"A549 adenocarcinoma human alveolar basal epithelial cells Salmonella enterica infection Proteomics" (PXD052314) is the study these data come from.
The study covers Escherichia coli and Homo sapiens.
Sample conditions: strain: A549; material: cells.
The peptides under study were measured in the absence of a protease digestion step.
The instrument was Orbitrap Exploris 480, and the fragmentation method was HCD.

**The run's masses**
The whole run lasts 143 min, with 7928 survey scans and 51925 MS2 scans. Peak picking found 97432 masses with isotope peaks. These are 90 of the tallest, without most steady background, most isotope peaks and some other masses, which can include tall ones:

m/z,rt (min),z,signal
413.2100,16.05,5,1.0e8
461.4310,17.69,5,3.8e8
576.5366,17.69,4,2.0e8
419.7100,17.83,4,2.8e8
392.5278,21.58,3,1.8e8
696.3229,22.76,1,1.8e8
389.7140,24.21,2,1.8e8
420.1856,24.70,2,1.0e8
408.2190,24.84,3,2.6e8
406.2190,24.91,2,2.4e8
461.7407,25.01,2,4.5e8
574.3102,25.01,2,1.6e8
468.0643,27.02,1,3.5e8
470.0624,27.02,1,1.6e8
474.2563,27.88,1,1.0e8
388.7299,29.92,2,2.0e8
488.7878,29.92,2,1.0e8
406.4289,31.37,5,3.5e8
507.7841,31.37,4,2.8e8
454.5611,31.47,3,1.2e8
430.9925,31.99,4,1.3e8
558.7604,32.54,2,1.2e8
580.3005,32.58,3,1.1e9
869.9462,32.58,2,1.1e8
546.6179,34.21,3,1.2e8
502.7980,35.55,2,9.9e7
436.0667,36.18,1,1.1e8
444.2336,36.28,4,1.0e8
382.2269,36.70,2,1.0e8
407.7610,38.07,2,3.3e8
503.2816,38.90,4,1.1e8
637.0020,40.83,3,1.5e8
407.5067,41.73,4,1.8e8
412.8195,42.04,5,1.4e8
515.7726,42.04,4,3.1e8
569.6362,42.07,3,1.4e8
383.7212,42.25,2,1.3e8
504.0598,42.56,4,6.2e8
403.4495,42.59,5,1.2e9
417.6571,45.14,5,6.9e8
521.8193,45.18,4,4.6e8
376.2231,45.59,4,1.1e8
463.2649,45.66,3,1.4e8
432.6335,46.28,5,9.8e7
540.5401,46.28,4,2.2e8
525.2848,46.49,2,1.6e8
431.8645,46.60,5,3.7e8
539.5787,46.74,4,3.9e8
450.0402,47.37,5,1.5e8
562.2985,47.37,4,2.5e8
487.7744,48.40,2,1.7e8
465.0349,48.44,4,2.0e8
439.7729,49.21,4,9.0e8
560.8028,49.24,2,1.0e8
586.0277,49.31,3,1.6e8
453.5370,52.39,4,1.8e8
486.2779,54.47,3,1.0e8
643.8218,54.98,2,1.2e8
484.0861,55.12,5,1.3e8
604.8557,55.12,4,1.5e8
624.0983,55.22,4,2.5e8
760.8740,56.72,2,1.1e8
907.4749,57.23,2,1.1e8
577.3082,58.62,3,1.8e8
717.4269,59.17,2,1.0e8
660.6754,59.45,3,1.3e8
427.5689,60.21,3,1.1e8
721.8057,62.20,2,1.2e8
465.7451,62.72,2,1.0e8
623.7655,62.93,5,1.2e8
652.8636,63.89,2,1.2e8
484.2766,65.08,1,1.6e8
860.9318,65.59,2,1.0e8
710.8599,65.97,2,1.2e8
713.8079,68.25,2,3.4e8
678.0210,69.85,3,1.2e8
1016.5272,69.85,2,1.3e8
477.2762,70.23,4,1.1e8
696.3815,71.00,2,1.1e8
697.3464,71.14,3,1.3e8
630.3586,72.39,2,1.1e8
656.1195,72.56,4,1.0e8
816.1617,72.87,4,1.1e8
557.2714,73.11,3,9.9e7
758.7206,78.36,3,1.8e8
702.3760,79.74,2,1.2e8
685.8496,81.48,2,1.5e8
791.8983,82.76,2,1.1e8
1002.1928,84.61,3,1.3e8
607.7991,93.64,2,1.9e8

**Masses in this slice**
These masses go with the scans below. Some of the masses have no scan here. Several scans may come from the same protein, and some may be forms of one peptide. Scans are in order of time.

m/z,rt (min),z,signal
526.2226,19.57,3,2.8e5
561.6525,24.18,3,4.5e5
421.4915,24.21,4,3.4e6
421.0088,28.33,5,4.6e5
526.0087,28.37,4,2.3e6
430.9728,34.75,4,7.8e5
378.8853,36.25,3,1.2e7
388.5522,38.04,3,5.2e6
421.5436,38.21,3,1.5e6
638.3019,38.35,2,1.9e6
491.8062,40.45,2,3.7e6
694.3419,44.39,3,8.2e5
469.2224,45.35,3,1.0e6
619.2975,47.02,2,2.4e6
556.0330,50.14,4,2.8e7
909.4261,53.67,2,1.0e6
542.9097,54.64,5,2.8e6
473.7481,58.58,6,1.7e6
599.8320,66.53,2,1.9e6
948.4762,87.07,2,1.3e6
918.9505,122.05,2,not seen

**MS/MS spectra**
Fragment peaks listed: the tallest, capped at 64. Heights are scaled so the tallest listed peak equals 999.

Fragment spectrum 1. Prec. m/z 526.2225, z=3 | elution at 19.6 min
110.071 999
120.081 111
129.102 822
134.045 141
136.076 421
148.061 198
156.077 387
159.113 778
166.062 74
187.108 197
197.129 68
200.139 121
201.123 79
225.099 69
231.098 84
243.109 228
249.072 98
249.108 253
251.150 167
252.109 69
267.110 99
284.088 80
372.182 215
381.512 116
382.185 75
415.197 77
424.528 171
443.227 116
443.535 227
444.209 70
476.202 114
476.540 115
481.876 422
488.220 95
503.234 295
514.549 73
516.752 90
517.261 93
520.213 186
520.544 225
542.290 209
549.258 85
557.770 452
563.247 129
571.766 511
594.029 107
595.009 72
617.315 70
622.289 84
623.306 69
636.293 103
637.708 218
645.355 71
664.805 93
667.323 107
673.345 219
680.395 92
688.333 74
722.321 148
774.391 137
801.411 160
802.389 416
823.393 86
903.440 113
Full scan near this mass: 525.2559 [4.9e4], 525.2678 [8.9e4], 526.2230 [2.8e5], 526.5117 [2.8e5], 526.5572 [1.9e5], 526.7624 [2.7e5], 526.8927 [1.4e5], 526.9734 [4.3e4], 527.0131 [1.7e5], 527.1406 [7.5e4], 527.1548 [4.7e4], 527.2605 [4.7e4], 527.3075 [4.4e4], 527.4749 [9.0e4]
Shortlist:
- RDGYGRWNHEGDD	90%
Annotated peaks:
110.071	imm(H)
134.045	y1
136.076	imm(Y)
156.077	b3-18(2+)
249.072	y2
503.234	b8(2+)
520.213	p-18(3+)
520.544	p-17(3+)
563.247	b9-17(2+)
571.766	b9(2+)
636.293	b10(2+)
664.805	b11(2+)
722.321	b12(2+)

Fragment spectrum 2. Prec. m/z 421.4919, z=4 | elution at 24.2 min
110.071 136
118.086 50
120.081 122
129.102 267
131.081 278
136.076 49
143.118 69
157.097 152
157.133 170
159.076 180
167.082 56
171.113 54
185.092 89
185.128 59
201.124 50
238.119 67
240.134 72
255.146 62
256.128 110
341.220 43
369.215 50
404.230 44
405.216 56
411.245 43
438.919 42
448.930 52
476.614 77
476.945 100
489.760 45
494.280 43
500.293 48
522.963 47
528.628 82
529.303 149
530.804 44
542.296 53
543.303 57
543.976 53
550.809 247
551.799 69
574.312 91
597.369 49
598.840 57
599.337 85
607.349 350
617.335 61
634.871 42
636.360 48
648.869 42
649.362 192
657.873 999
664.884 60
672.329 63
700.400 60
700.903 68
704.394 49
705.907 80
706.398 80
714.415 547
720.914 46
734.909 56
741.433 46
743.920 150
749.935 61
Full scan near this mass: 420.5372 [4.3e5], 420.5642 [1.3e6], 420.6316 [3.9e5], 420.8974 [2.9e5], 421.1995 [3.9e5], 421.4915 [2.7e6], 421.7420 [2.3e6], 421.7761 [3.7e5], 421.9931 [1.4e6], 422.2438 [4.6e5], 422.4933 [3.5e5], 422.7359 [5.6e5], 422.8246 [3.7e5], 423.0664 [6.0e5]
Shortlist:
- PSAITLNRQKYRHV	99%
Annotated peaks:
110.071	imm(H)
118.086	y1
131.081	internal SA-28
136.076	imm(Y)
157.097	a2
157.133	internal AI-28
159.076	internal SA
167.082	b2-18
185.092	b2
185.128	internal AI
238.119	b3-18
255.146	y2
256.128	b3
341.220	a4
369.215	b4
411.245	y3
438.919	y10(3+)
476.614	y11(3+)
476.945	b12(3+)
500.293	y12(3+)
529.303	y13(3+)
542.296	y8-17(2+)
550.809	y8(2+)
574.312	y4
598.840	y9-17(2+)
599.337	y9-17(2+)+i
607.349	y9(2+)
648.869	y10-18(2+)
649.362	y10-17(2+)
657.873	y10(2+)
705.907	b12-18(2+)
706.398	b12-17(2+)
714.415	y11(2+)
749.935	y12(2+)

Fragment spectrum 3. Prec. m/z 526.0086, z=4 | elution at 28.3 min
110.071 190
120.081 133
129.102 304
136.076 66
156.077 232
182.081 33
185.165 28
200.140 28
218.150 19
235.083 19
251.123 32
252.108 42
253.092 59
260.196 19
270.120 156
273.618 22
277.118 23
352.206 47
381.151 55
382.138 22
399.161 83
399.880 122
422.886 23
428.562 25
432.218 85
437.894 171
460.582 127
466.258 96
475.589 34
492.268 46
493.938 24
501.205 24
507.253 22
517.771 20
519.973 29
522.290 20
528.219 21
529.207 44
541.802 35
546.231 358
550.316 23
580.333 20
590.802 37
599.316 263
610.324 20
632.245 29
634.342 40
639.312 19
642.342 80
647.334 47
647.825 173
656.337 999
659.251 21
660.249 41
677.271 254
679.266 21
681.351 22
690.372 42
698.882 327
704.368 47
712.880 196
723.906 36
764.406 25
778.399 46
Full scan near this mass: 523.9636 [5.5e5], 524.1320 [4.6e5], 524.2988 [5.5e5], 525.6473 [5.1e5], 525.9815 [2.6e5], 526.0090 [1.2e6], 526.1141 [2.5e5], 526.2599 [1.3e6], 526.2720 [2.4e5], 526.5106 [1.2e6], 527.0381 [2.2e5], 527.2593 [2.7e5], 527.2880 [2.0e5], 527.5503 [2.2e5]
Shortlist:
- NRQKYRHVDNIMFENH	99%
Annotated peaks:
110.071	imm(H)
120.081	imm(F)
136.076	imm(Y)
156.077	y1
252.108	y2-18
253.092	y2-17
270.120	y2
273.618	y4(2+)
277.118	internal FE
381.151	y3-18
382.138	y3-17
399.161	y3
399.880	b9(3+)
437.894	b10(3+)
475.589	b11(3+)
492.268	b7(2+)
528.219	y4-18
529.207	y4-17
541.802	b8(2+)
546.231	y4
590.802	b9-17(2+)
599.316	b9(2+)
647.334	b10-18(2+)
647.825	b10-17(2+)
656.337	b10(2+)
660.249	y5-17
677.271	y5
690.372	b5
704.368	b11-17(2+)
712.880	b11(2+)
778.399	b12(2+)

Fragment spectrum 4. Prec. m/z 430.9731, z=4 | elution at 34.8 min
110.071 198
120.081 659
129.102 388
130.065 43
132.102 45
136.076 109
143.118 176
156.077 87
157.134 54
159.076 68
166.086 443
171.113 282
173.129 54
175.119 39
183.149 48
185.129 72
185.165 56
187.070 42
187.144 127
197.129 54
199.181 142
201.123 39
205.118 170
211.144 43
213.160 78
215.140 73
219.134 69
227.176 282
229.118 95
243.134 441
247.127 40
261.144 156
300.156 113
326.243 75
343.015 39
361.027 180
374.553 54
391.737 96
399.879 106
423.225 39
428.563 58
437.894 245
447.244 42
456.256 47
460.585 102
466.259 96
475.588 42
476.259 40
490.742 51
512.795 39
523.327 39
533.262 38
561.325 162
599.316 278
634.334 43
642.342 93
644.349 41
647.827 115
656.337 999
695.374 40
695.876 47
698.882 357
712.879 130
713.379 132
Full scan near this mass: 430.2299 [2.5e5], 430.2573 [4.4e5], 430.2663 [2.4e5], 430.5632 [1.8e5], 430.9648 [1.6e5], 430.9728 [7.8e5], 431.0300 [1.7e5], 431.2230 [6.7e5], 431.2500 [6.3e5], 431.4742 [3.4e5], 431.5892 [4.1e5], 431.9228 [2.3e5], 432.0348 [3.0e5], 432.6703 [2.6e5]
Relative to scan 3, this peptide measures about 380.14 Da lighter. The peaks in common include scan 3's b9(2+), b9(3+), b10(2+), b10(3+), b11(2+) and b11(3+). Shifted by that mass: scan 3's y4 to 166.086 (y1 here).
Shortlist:
- NRQKYRHVDNIMF	75%
- something else	25%
Annotated peaks:
110.071	imm(H)
120.081	imm(F)
136.076	imm(Y)
166.086	y1
399.879	b9(3+)
437.894	b10(3+)
475.588	b11(3+)
599.316	b9(2+)
647.827	b10-17(2+)
656.337	b10(2+)
712.879	b11(2+)
713.379	b11(2+)+i

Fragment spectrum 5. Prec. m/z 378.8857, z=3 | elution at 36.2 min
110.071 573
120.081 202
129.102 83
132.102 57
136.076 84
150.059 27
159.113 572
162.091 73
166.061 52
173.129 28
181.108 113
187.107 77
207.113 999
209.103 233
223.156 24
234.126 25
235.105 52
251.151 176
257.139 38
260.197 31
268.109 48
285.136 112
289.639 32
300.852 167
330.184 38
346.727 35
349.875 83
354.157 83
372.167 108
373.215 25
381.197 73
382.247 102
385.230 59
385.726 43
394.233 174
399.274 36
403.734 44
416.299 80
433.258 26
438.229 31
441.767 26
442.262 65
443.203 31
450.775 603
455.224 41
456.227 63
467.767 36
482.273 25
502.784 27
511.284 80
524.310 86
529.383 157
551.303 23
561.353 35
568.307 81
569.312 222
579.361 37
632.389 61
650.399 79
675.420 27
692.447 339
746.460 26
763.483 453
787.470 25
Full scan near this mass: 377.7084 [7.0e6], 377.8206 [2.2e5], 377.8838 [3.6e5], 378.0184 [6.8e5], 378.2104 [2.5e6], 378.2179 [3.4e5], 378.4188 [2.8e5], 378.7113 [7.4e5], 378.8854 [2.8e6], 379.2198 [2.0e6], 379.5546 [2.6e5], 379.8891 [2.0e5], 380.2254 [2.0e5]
Shortlist:
- SFHAYIRKL	99%
Annotated peaks:
110.071	imm(H)
120.081	imm(F)
132.102	y1
136.076	imm(Y)
181.108	internal HA-28
207.113	a2
209.103	internal HA
257.139	internal FH-28
260.197	y2
285.136	internal FH
300.852	y7(3+)
346.727	y5(2+)
349.875	y8(3+)
354.157	b3-18
372.167	b3
382.247	y6(2+)
399.274	y3-17
416.299	y3
433.258	internal YIR
438.229	b7(2+)
442.262	y7-17(2+)
443.203	b4
450.775	y7(2+)
524.310	y8(2+)
529.383	y4
561.353	internal YIRK
675.420	y5-17
692.447	y5
746.460	y6-17
763.483	y6

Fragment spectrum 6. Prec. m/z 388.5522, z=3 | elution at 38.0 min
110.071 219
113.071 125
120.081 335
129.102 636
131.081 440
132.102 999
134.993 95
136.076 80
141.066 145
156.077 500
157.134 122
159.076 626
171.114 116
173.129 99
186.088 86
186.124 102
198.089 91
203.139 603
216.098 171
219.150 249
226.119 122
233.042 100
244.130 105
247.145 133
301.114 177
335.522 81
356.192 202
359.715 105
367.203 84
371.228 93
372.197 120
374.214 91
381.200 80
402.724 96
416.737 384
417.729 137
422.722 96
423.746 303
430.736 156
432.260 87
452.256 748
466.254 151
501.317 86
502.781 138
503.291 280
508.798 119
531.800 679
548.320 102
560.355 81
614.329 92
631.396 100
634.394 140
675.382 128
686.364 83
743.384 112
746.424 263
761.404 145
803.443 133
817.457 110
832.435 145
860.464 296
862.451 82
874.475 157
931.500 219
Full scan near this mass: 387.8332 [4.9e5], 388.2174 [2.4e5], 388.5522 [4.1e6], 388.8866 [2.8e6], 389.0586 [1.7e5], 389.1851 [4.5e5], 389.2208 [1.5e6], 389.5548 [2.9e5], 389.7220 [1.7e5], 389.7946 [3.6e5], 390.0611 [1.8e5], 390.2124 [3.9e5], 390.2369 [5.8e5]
Shortlist:
- TGGADKGKFVAL	99%
Annotated peaks:
120.081	imm(F)
131.081	a2
132.102	y1
141.066	b2-18
159.076	b2
186.088	internal GGA
198.089	b3-18
203.139	y2
216.098	b3
301.114	internal GGAD
422.722	b9-18(2+)
432.260	internal GKFV
503.291	y10(2+)
531.800	y11(2+)
634.394	y6

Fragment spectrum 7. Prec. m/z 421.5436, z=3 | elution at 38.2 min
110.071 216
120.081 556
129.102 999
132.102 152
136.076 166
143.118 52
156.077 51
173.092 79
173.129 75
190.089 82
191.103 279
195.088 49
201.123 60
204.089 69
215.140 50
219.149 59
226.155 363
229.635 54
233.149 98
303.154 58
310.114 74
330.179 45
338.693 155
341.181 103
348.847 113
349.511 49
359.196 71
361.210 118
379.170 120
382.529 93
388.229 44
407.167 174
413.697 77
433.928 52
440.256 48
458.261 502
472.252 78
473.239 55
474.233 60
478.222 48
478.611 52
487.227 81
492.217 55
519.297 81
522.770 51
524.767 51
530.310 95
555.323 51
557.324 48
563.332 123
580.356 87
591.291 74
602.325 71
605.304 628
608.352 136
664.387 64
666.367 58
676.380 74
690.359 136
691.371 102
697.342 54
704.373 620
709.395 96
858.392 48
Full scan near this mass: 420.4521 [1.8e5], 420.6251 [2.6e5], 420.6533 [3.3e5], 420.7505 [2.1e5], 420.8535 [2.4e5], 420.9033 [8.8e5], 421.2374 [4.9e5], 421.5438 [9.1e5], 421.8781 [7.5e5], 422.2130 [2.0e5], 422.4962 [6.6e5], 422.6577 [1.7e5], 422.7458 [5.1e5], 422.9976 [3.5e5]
Shortlist:
- PDGHFGSKFVTA	90%
Annotated peaks:
110.071	imm(H)
120.081	imm(F)
173.092	y2-18
191.103	y2
204.089	b4(2+)
310.114	internal DGH
379.170	a4
407.167	b4
413.697	b8(2+)
478.222	b9-18(2+)
487.227	b9(2+)
691.371	y7-18
709.395	y7

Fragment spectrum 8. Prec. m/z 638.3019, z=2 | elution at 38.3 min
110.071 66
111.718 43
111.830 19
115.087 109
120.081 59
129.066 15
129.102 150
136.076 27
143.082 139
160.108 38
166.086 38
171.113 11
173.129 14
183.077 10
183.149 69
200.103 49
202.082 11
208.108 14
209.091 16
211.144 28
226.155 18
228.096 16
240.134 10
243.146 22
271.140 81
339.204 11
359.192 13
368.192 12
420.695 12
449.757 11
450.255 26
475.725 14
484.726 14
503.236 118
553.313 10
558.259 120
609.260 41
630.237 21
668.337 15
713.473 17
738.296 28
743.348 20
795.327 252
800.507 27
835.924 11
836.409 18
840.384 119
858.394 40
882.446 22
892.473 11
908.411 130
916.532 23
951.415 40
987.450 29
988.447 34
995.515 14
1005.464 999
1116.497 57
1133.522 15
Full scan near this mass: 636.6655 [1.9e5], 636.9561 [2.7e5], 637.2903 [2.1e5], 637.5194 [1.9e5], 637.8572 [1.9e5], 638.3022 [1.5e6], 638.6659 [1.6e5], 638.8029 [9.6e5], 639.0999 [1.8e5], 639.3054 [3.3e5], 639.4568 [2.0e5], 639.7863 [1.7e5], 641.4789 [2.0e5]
Shortlist:
- AAQPLGERDGDF	99%
Annotated peaks:
115.087	a2
120.081	imm(F)
143.082	b2
166.086	y1
171.113	internal LG
183.149	internal PL-28
200.103	internal AQ
211.144	internal PL
243.146	a3
271.140	b3
339.204	internal QPL
368.192	b4
503.236	y9(2+)
553.313	internal PLGER
558.259	y10-18(2+)
609.260	y5
668.337	internal PLGERD
795.327	y7
908.411	y8
987.450	y9-18
988.447	y9-18+i
1005.464	y9
1116.497	y10-17
1133.522	y10

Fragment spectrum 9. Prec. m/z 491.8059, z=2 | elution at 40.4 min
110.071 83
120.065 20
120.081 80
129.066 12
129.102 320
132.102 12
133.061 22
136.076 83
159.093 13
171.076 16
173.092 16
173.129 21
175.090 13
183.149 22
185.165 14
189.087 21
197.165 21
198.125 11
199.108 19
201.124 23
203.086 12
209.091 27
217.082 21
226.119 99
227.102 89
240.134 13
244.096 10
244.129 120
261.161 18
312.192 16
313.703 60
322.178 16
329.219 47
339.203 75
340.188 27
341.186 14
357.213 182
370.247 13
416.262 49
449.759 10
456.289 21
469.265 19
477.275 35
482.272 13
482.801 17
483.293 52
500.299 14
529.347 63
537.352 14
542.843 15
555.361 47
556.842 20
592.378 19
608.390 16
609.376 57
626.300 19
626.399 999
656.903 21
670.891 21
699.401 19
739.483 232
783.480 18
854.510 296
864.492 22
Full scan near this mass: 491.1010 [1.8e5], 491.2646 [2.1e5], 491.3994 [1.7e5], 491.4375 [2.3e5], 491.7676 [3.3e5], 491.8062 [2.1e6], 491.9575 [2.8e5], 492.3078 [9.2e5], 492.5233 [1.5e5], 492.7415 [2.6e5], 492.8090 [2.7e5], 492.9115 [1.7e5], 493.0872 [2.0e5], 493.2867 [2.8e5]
Shortlist:
- KDIPLGIRA	99%
Annotated peaks:
226.119	b2-18
227.102	b2-17
244.129	b2
313.703	y6(2+)
329.219	a3
339.203	b3-18
340.188	b3-17
357.213	b3
370.247	y7(2+)
416.262	y4
482.801	p-18(2+)
483.293	p-17(2+)
529.347	y5
537.352	internal PLGIR
609.376	y6-17
626.399	y6
739.483	y7
854.510	y8

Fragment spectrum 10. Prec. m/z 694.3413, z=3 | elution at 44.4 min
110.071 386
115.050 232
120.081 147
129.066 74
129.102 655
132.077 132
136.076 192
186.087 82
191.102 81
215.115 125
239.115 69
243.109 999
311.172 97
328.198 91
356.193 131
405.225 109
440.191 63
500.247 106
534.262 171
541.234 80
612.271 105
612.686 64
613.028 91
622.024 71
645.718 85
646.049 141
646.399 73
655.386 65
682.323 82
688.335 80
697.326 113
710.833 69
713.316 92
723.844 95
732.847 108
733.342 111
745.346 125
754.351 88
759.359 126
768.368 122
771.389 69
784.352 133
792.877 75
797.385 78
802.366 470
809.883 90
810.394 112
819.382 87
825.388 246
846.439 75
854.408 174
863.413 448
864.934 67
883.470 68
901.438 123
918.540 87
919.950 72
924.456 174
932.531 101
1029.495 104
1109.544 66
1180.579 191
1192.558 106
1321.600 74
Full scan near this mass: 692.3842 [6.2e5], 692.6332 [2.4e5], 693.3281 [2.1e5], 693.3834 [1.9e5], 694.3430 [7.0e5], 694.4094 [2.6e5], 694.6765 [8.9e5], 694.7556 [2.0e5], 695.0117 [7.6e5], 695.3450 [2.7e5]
Shortlist:
- GGQLPGLHEYGAVGGSTHTATA	99%
Annotated peaks:
110.071	imm(H)
115.050	b2
129.066	internal GA
136.076	imm(Y)
186.087	internal GQ
191.102	y2
215.115	a3
239.115	internal TH
243.109	b3
328.198	a4
356.193	b4
405.225	internal PGLH
500.247	y5
697.326	internal PGLHEY
745.346	y8
784.352	y9-18
802.366	y9
854.408	y18-18(2+)
863.413	y18(2+)
901.438	y10
919.950	y19(2+)
1029.495	y12
1109.544	b11
1180.579	b12
1192.558	y13
1321.600	y14

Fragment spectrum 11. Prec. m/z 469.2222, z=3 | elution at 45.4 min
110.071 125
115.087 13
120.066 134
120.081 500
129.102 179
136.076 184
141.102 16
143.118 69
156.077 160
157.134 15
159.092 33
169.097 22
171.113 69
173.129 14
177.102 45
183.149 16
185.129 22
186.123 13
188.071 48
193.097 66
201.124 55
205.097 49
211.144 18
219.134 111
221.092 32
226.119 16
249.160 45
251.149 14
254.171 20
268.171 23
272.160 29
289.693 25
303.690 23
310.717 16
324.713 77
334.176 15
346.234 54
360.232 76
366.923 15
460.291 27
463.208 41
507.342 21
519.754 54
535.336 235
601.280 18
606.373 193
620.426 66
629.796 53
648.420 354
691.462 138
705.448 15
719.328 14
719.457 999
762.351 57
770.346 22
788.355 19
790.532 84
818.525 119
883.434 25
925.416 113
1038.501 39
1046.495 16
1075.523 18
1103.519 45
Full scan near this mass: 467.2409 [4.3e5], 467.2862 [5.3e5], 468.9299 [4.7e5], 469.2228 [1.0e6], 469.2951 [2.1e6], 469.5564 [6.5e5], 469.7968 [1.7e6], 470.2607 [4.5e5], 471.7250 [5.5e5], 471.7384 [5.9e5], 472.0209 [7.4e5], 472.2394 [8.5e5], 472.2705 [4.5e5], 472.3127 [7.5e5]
Shortlist:
- FGYLYGRYTEH	98%
Annotated peaks:
110.071	imm(H)
120.081	imm(F)
136.076	imm(Y)
156.077	y1
177.102	a2
205.097	b2
334.176	internal GYL
463.208	y7(2+)
519.754	y8(2+)
601.280	y9(2+)
629.796	y10(2+)
762.351	y6
925.416	y7
1038.501	y8

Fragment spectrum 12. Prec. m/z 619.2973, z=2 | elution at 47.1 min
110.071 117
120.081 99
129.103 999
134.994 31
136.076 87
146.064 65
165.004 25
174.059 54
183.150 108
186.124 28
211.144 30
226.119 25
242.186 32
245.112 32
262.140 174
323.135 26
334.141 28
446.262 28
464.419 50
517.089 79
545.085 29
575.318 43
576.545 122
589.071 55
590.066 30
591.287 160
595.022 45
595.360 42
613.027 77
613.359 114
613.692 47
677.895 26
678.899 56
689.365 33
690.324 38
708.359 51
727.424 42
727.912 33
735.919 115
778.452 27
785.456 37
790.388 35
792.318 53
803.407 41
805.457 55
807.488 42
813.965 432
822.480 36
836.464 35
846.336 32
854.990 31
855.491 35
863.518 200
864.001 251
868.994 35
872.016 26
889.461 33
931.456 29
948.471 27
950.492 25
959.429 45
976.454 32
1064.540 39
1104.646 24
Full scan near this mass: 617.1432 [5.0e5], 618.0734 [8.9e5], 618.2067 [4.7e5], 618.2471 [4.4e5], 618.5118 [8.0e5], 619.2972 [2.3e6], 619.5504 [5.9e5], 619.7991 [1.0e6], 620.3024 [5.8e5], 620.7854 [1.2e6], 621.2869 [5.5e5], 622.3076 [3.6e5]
Shortlist:
- [Acetyl]-MNNKFDALKD	90%
Annotated peaks:
120.081	imm(F)
146.064	a1
174.059	b1
245.112	y2-17
262.140	y2
446.262	y4
708.359	y6
950.492	y8
959.429	b8-17
976.454	b8
1064.540	y9

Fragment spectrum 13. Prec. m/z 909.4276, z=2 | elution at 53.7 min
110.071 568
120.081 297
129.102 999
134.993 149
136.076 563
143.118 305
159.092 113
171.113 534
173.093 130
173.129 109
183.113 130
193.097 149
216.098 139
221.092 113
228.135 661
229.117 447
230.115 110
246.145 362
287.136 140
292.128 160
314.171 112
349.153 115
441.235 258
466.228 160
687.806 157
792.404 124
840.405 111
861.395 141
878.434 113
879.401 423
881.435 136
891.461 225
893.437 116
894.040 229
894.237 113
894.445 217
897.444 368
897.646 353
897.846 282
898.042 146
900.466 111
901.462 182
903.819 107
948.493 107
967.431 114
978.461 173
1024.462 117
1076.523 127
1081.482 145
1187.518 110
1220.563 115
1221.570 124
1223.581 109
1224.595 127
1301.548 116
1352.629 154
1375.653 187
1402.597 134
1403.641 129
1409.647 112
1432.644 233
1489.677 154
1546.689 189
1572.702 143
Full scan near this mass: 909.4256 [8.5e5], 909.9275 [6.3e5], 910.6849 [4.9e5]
Shortlist:
- VATGGPDNQVHFEGYQV	99%
Annotated peaks:
110.071	imm(H)
120.081	imm(F)
136.076	imm(Y)
143.118	a2
171.113	b2
216.098	internal TGG
228.135	y2-18
229.117	y2-17
230.115	internal ATG
246.145	y2
287.136	internal ATGG
349.153	internal GYQ
466.228	y4
861.395	y7-18
879.401	y7
978.461	y8
1076.523	b11
1220.563	y10
1221.570	y10+i
1223.581	b12
1352.629	b13
1409.647	b14
1432.644	y12
1489.677	y13
1546.689	y14
1572.702	b15

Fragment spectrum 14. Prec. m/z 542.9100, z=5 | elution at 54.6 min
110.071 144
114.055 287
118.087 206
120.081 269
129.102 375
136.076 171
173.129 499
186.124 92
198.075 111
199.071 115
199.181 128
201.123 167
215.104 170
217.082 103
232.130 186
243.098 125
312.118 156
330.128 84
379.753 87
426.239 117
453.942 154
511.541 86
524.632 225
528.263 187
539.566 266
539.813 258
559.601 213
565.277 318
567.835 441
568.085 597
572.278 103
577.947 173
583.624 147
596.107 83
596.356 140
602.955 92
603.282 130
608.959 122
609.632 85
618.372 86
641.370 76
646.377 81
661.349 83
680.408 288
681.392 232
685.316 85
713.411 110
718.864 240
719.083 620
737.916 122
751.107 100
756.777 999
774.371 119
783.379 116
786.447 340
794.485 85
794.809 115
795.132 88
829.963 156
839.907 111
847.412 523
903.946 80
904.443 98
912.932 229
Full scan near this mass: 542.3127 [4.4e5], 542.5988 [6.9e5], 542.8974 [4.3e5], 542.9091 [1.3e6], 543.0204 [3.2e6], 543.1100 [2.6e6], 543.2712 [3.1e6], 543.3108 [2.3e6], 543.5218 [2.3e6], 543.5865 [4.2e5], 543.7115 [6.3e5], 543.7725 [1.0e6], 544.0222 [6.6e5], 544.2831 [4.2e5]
Shortlist:
- [Acetyl]-AESIIIRVQSPDGVKRITATKRET	90%
Annotated peaks:
114.055	b1
215.104	a2
243.098	b2
312.118	b3-18
330.128	b3
453.942	y12(3+)
524.632	y14(3+)
680.408	y12(2+)
681.392	y18(3+)
719.083	y19(3+)
737.916	y13(2+)
756.777	y20(3+)
786.447	y14(2+)
829.963	y15(2+)

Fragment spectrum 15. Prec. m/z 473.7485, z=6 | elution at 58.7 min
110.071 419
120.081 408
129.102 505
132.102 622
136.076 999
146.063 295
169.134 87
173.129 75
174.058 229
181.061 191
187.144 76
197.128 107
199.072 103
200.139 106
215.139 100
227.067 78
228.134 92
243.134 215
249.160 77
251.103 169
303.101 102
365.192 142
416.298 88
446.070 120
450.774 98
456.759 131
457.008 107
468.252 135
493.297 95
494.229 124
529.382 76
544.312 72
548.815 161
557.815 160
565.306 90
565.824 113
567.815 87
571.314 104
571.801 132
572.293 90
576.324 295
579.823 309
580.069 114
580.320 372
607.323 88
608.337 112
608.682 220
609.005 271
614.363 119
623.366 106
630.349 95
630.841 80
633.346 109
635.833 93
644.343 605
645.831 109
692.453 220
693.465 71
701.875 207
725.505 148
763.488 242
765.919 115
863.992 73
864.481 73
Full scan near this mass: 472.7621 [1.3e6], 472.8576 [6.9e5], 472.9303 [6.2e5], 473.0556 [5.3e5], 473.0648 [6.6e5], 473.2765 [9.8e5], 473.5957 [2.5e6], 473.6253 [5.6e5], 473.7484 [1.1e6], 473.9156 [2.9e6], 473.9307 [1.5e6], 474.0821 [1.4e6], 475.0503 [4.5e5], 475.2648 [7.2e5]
Relative to scan 5, this peptide measures about 1702.81 Da heavier. Shared peaks include that scan's y1, y3, y4, y6 and y7(2+).
Shortlist:
- EDYLNHLEPPVKHMSFHAYIRKL	99%
Annotated peaks:
110.071	imm(H)
120.081	imm(F)
132.102	y1
136.076	imm(Y)
169.134	internal PV-28
197.128	internal PV
200.139	y3-17(2+)
215.139	internal LE-28
227.067	b2-18
228.134	internal LN
243.134	internal LE
365.192	internal LNH
416.298	y3
450.774	y7(2+)
468.252	y11(3+)
529.382	y4
576.324	y14(3+)
633.346	y10(2+)
701.875	y11(2+)
763.488	y6
765.919	y12(2+)

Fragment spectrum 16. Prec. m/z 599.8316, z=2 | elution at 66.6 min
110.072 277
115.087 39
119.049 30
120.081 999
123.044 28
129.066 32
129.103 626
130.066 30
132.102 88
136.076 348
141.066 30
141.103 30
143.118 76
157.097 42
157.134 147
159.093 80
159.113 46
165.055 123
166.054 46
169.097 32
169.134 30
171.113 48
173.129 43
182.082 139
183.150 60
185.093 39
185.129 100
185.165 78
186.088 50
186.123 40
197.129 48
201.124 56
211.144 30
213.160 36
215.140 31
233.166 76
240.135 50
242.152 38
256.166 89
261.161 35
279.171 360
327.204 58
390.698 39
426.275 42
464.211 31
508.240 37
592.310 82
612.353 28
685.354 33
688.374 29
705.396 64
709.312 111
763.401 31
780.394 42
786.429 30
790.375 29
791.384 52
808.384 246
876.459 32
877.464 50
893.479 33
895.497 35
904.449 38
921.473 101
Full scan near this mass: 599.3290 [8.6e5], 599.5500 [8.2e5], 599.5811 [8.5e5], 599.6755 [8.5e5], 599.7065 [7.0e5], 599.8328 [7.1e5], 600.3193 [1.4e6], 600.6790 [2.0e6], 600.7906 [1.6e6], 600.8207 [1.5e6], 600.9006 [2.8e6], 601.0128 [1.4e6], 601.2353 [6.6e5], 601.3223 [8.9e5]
Shortlist: no confident match

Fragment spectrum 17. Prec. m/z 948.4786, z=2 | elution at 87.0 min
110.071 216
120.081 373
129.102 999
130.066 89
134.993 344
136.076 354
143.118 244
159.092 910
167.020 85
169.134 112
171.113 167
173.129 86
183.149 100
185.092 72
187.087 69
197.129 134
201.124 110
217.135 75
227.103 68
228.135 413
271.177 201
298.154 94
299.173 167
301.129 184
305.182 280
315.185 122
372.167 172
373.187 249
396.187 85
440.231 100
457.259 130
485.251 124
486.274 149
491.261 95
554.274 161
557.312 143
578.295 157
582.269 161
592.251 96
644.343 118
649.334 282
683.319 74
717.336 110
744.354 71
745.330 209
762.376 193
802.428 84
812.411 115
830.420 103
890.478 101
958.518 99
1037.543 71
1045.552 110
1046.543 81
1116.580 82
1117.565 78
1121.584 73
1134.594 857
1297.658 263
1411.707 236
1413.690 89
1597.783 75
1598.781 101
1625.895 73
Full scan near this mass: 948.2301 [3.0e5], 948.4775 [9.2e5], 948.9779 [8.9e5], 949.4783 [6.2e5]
Shortlist:
- GIGAWNYPFQIASWKSA	99%
Annotated peaks:
120.081	imm(F)
136.076	imm(Y)
143.118	a2
159.092	imm(W)
171.113	b2
228.135	b3
271.177	a4
299.173	b4
301.129	internal WN
305.182	y3
315.185	internal WK
372.167	internal AWN
373.187	internal PFQ
457.259	a5
485.251	b5
486.274	internal PFQI
491.261	y4
557.312	internal PFQIA
578.295	y5
582.269	b6-17
644.343	internal PFQIAS
649.334	y6
744.354	b7-18
745.330	b7-17
890.478	y8
1037.543	y9
1116.580	y10-18
1117.565	y10-17
1134.594	y10
1297.658	y11
1411.707	y12
1597.783	y13
1598.781	y13+i

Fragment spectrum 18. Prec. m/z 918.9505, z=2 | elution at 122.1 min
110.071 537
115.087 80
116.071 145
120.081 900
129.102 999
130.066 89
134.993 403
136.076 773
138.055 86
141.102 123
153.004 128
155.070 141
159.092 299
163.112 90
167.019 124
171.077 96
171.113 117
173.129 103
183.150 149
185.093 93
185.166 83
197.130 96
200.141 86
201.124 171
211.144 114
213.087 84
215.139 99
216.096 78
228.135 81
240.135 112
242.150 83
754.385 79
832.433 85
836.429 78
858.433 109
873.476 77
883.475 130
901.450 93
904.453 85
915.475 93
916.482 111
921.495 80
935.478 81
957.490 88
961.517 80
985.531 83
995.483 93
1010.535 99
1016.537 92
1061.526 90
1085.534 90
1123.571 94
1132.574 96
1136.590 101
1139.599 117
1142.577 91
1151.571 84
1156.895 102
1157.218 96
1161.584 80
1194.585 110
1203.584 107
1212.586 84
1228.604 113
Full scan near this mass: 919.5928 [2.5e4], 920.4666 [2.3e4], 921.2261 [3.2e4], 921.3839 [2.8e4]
Shortlist: unknown

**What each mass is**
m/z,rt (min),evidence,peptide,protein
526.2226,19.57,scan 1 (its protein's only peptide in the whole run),RDGYGRWNHEGDD,PNMA2 (rests on one peptide)
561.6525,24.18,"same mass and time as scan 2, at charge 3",PSAITLNRQKYRHV,NPLOC4
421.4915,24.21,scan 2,PSAITLNRQKYRHV,NPLOC4
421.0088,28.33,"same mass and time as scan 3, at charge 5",NRQKYRHVDNIMFENH,NPLOC4
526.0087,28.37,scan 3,NRQKYRHVDNIMFENH,NPLOC4
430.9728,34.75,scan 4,NRQKYRHVDNIMF (uncertain),"NPLOC4, if the peptide is right"
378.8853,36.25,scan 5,SFHAYIRKL,NPLOC4
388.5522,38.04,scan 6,TGGADKGKFVAL,NPLOC4
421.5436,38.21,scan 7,PDGHFGSKFVTA,NPLOC4
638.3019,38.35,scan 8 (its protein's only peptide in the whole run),AAQPLGERDGDF,PCYT2 (rests on one peptide)
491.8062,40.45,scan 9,KDIPLGIRA,NPLOC4
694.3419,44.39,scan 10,GGQLPGLHEYGAVGGSTHTATA,NPLOC4
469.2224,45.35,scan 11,FGYLYGRYTEH,NPLOC4
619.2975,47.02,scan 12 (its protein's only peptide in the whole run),[Acetyl]-MNNKFDALKD,EIF4E2 (rests on one peptide)
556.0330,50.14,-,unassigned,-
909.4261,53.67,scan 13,VATGGPDNQVHFEGYQV,NPLOC4
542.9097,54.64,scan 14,[Acetyl]-AESIIIRVQSPDGVKRITATKRET,NPLOC4
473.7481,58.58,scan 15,EDYLNHLEPPVKHMSFHAYIRKL,NPLOC4
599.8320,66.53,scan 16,unassigned,-
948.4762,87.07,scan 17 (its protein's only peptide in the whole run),GIGAWNYPFQIASWKSA,ALDH9A1 (rests on one peptide)
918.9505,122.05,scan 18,unassigned,-

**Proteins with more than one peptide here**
- Scans 2, 3, 5, 6, 7, 9, 10, 11, 13, 14 and 15: 11 peptides of Nuclear protein localization protein 4 homolog (NPLOC4, Q8TAT6). These scans cover residues 2-25, 149-183, 210-231, 249-268, 359-387 and 560-581 of its 608 residues. Scan 4 may belong here too.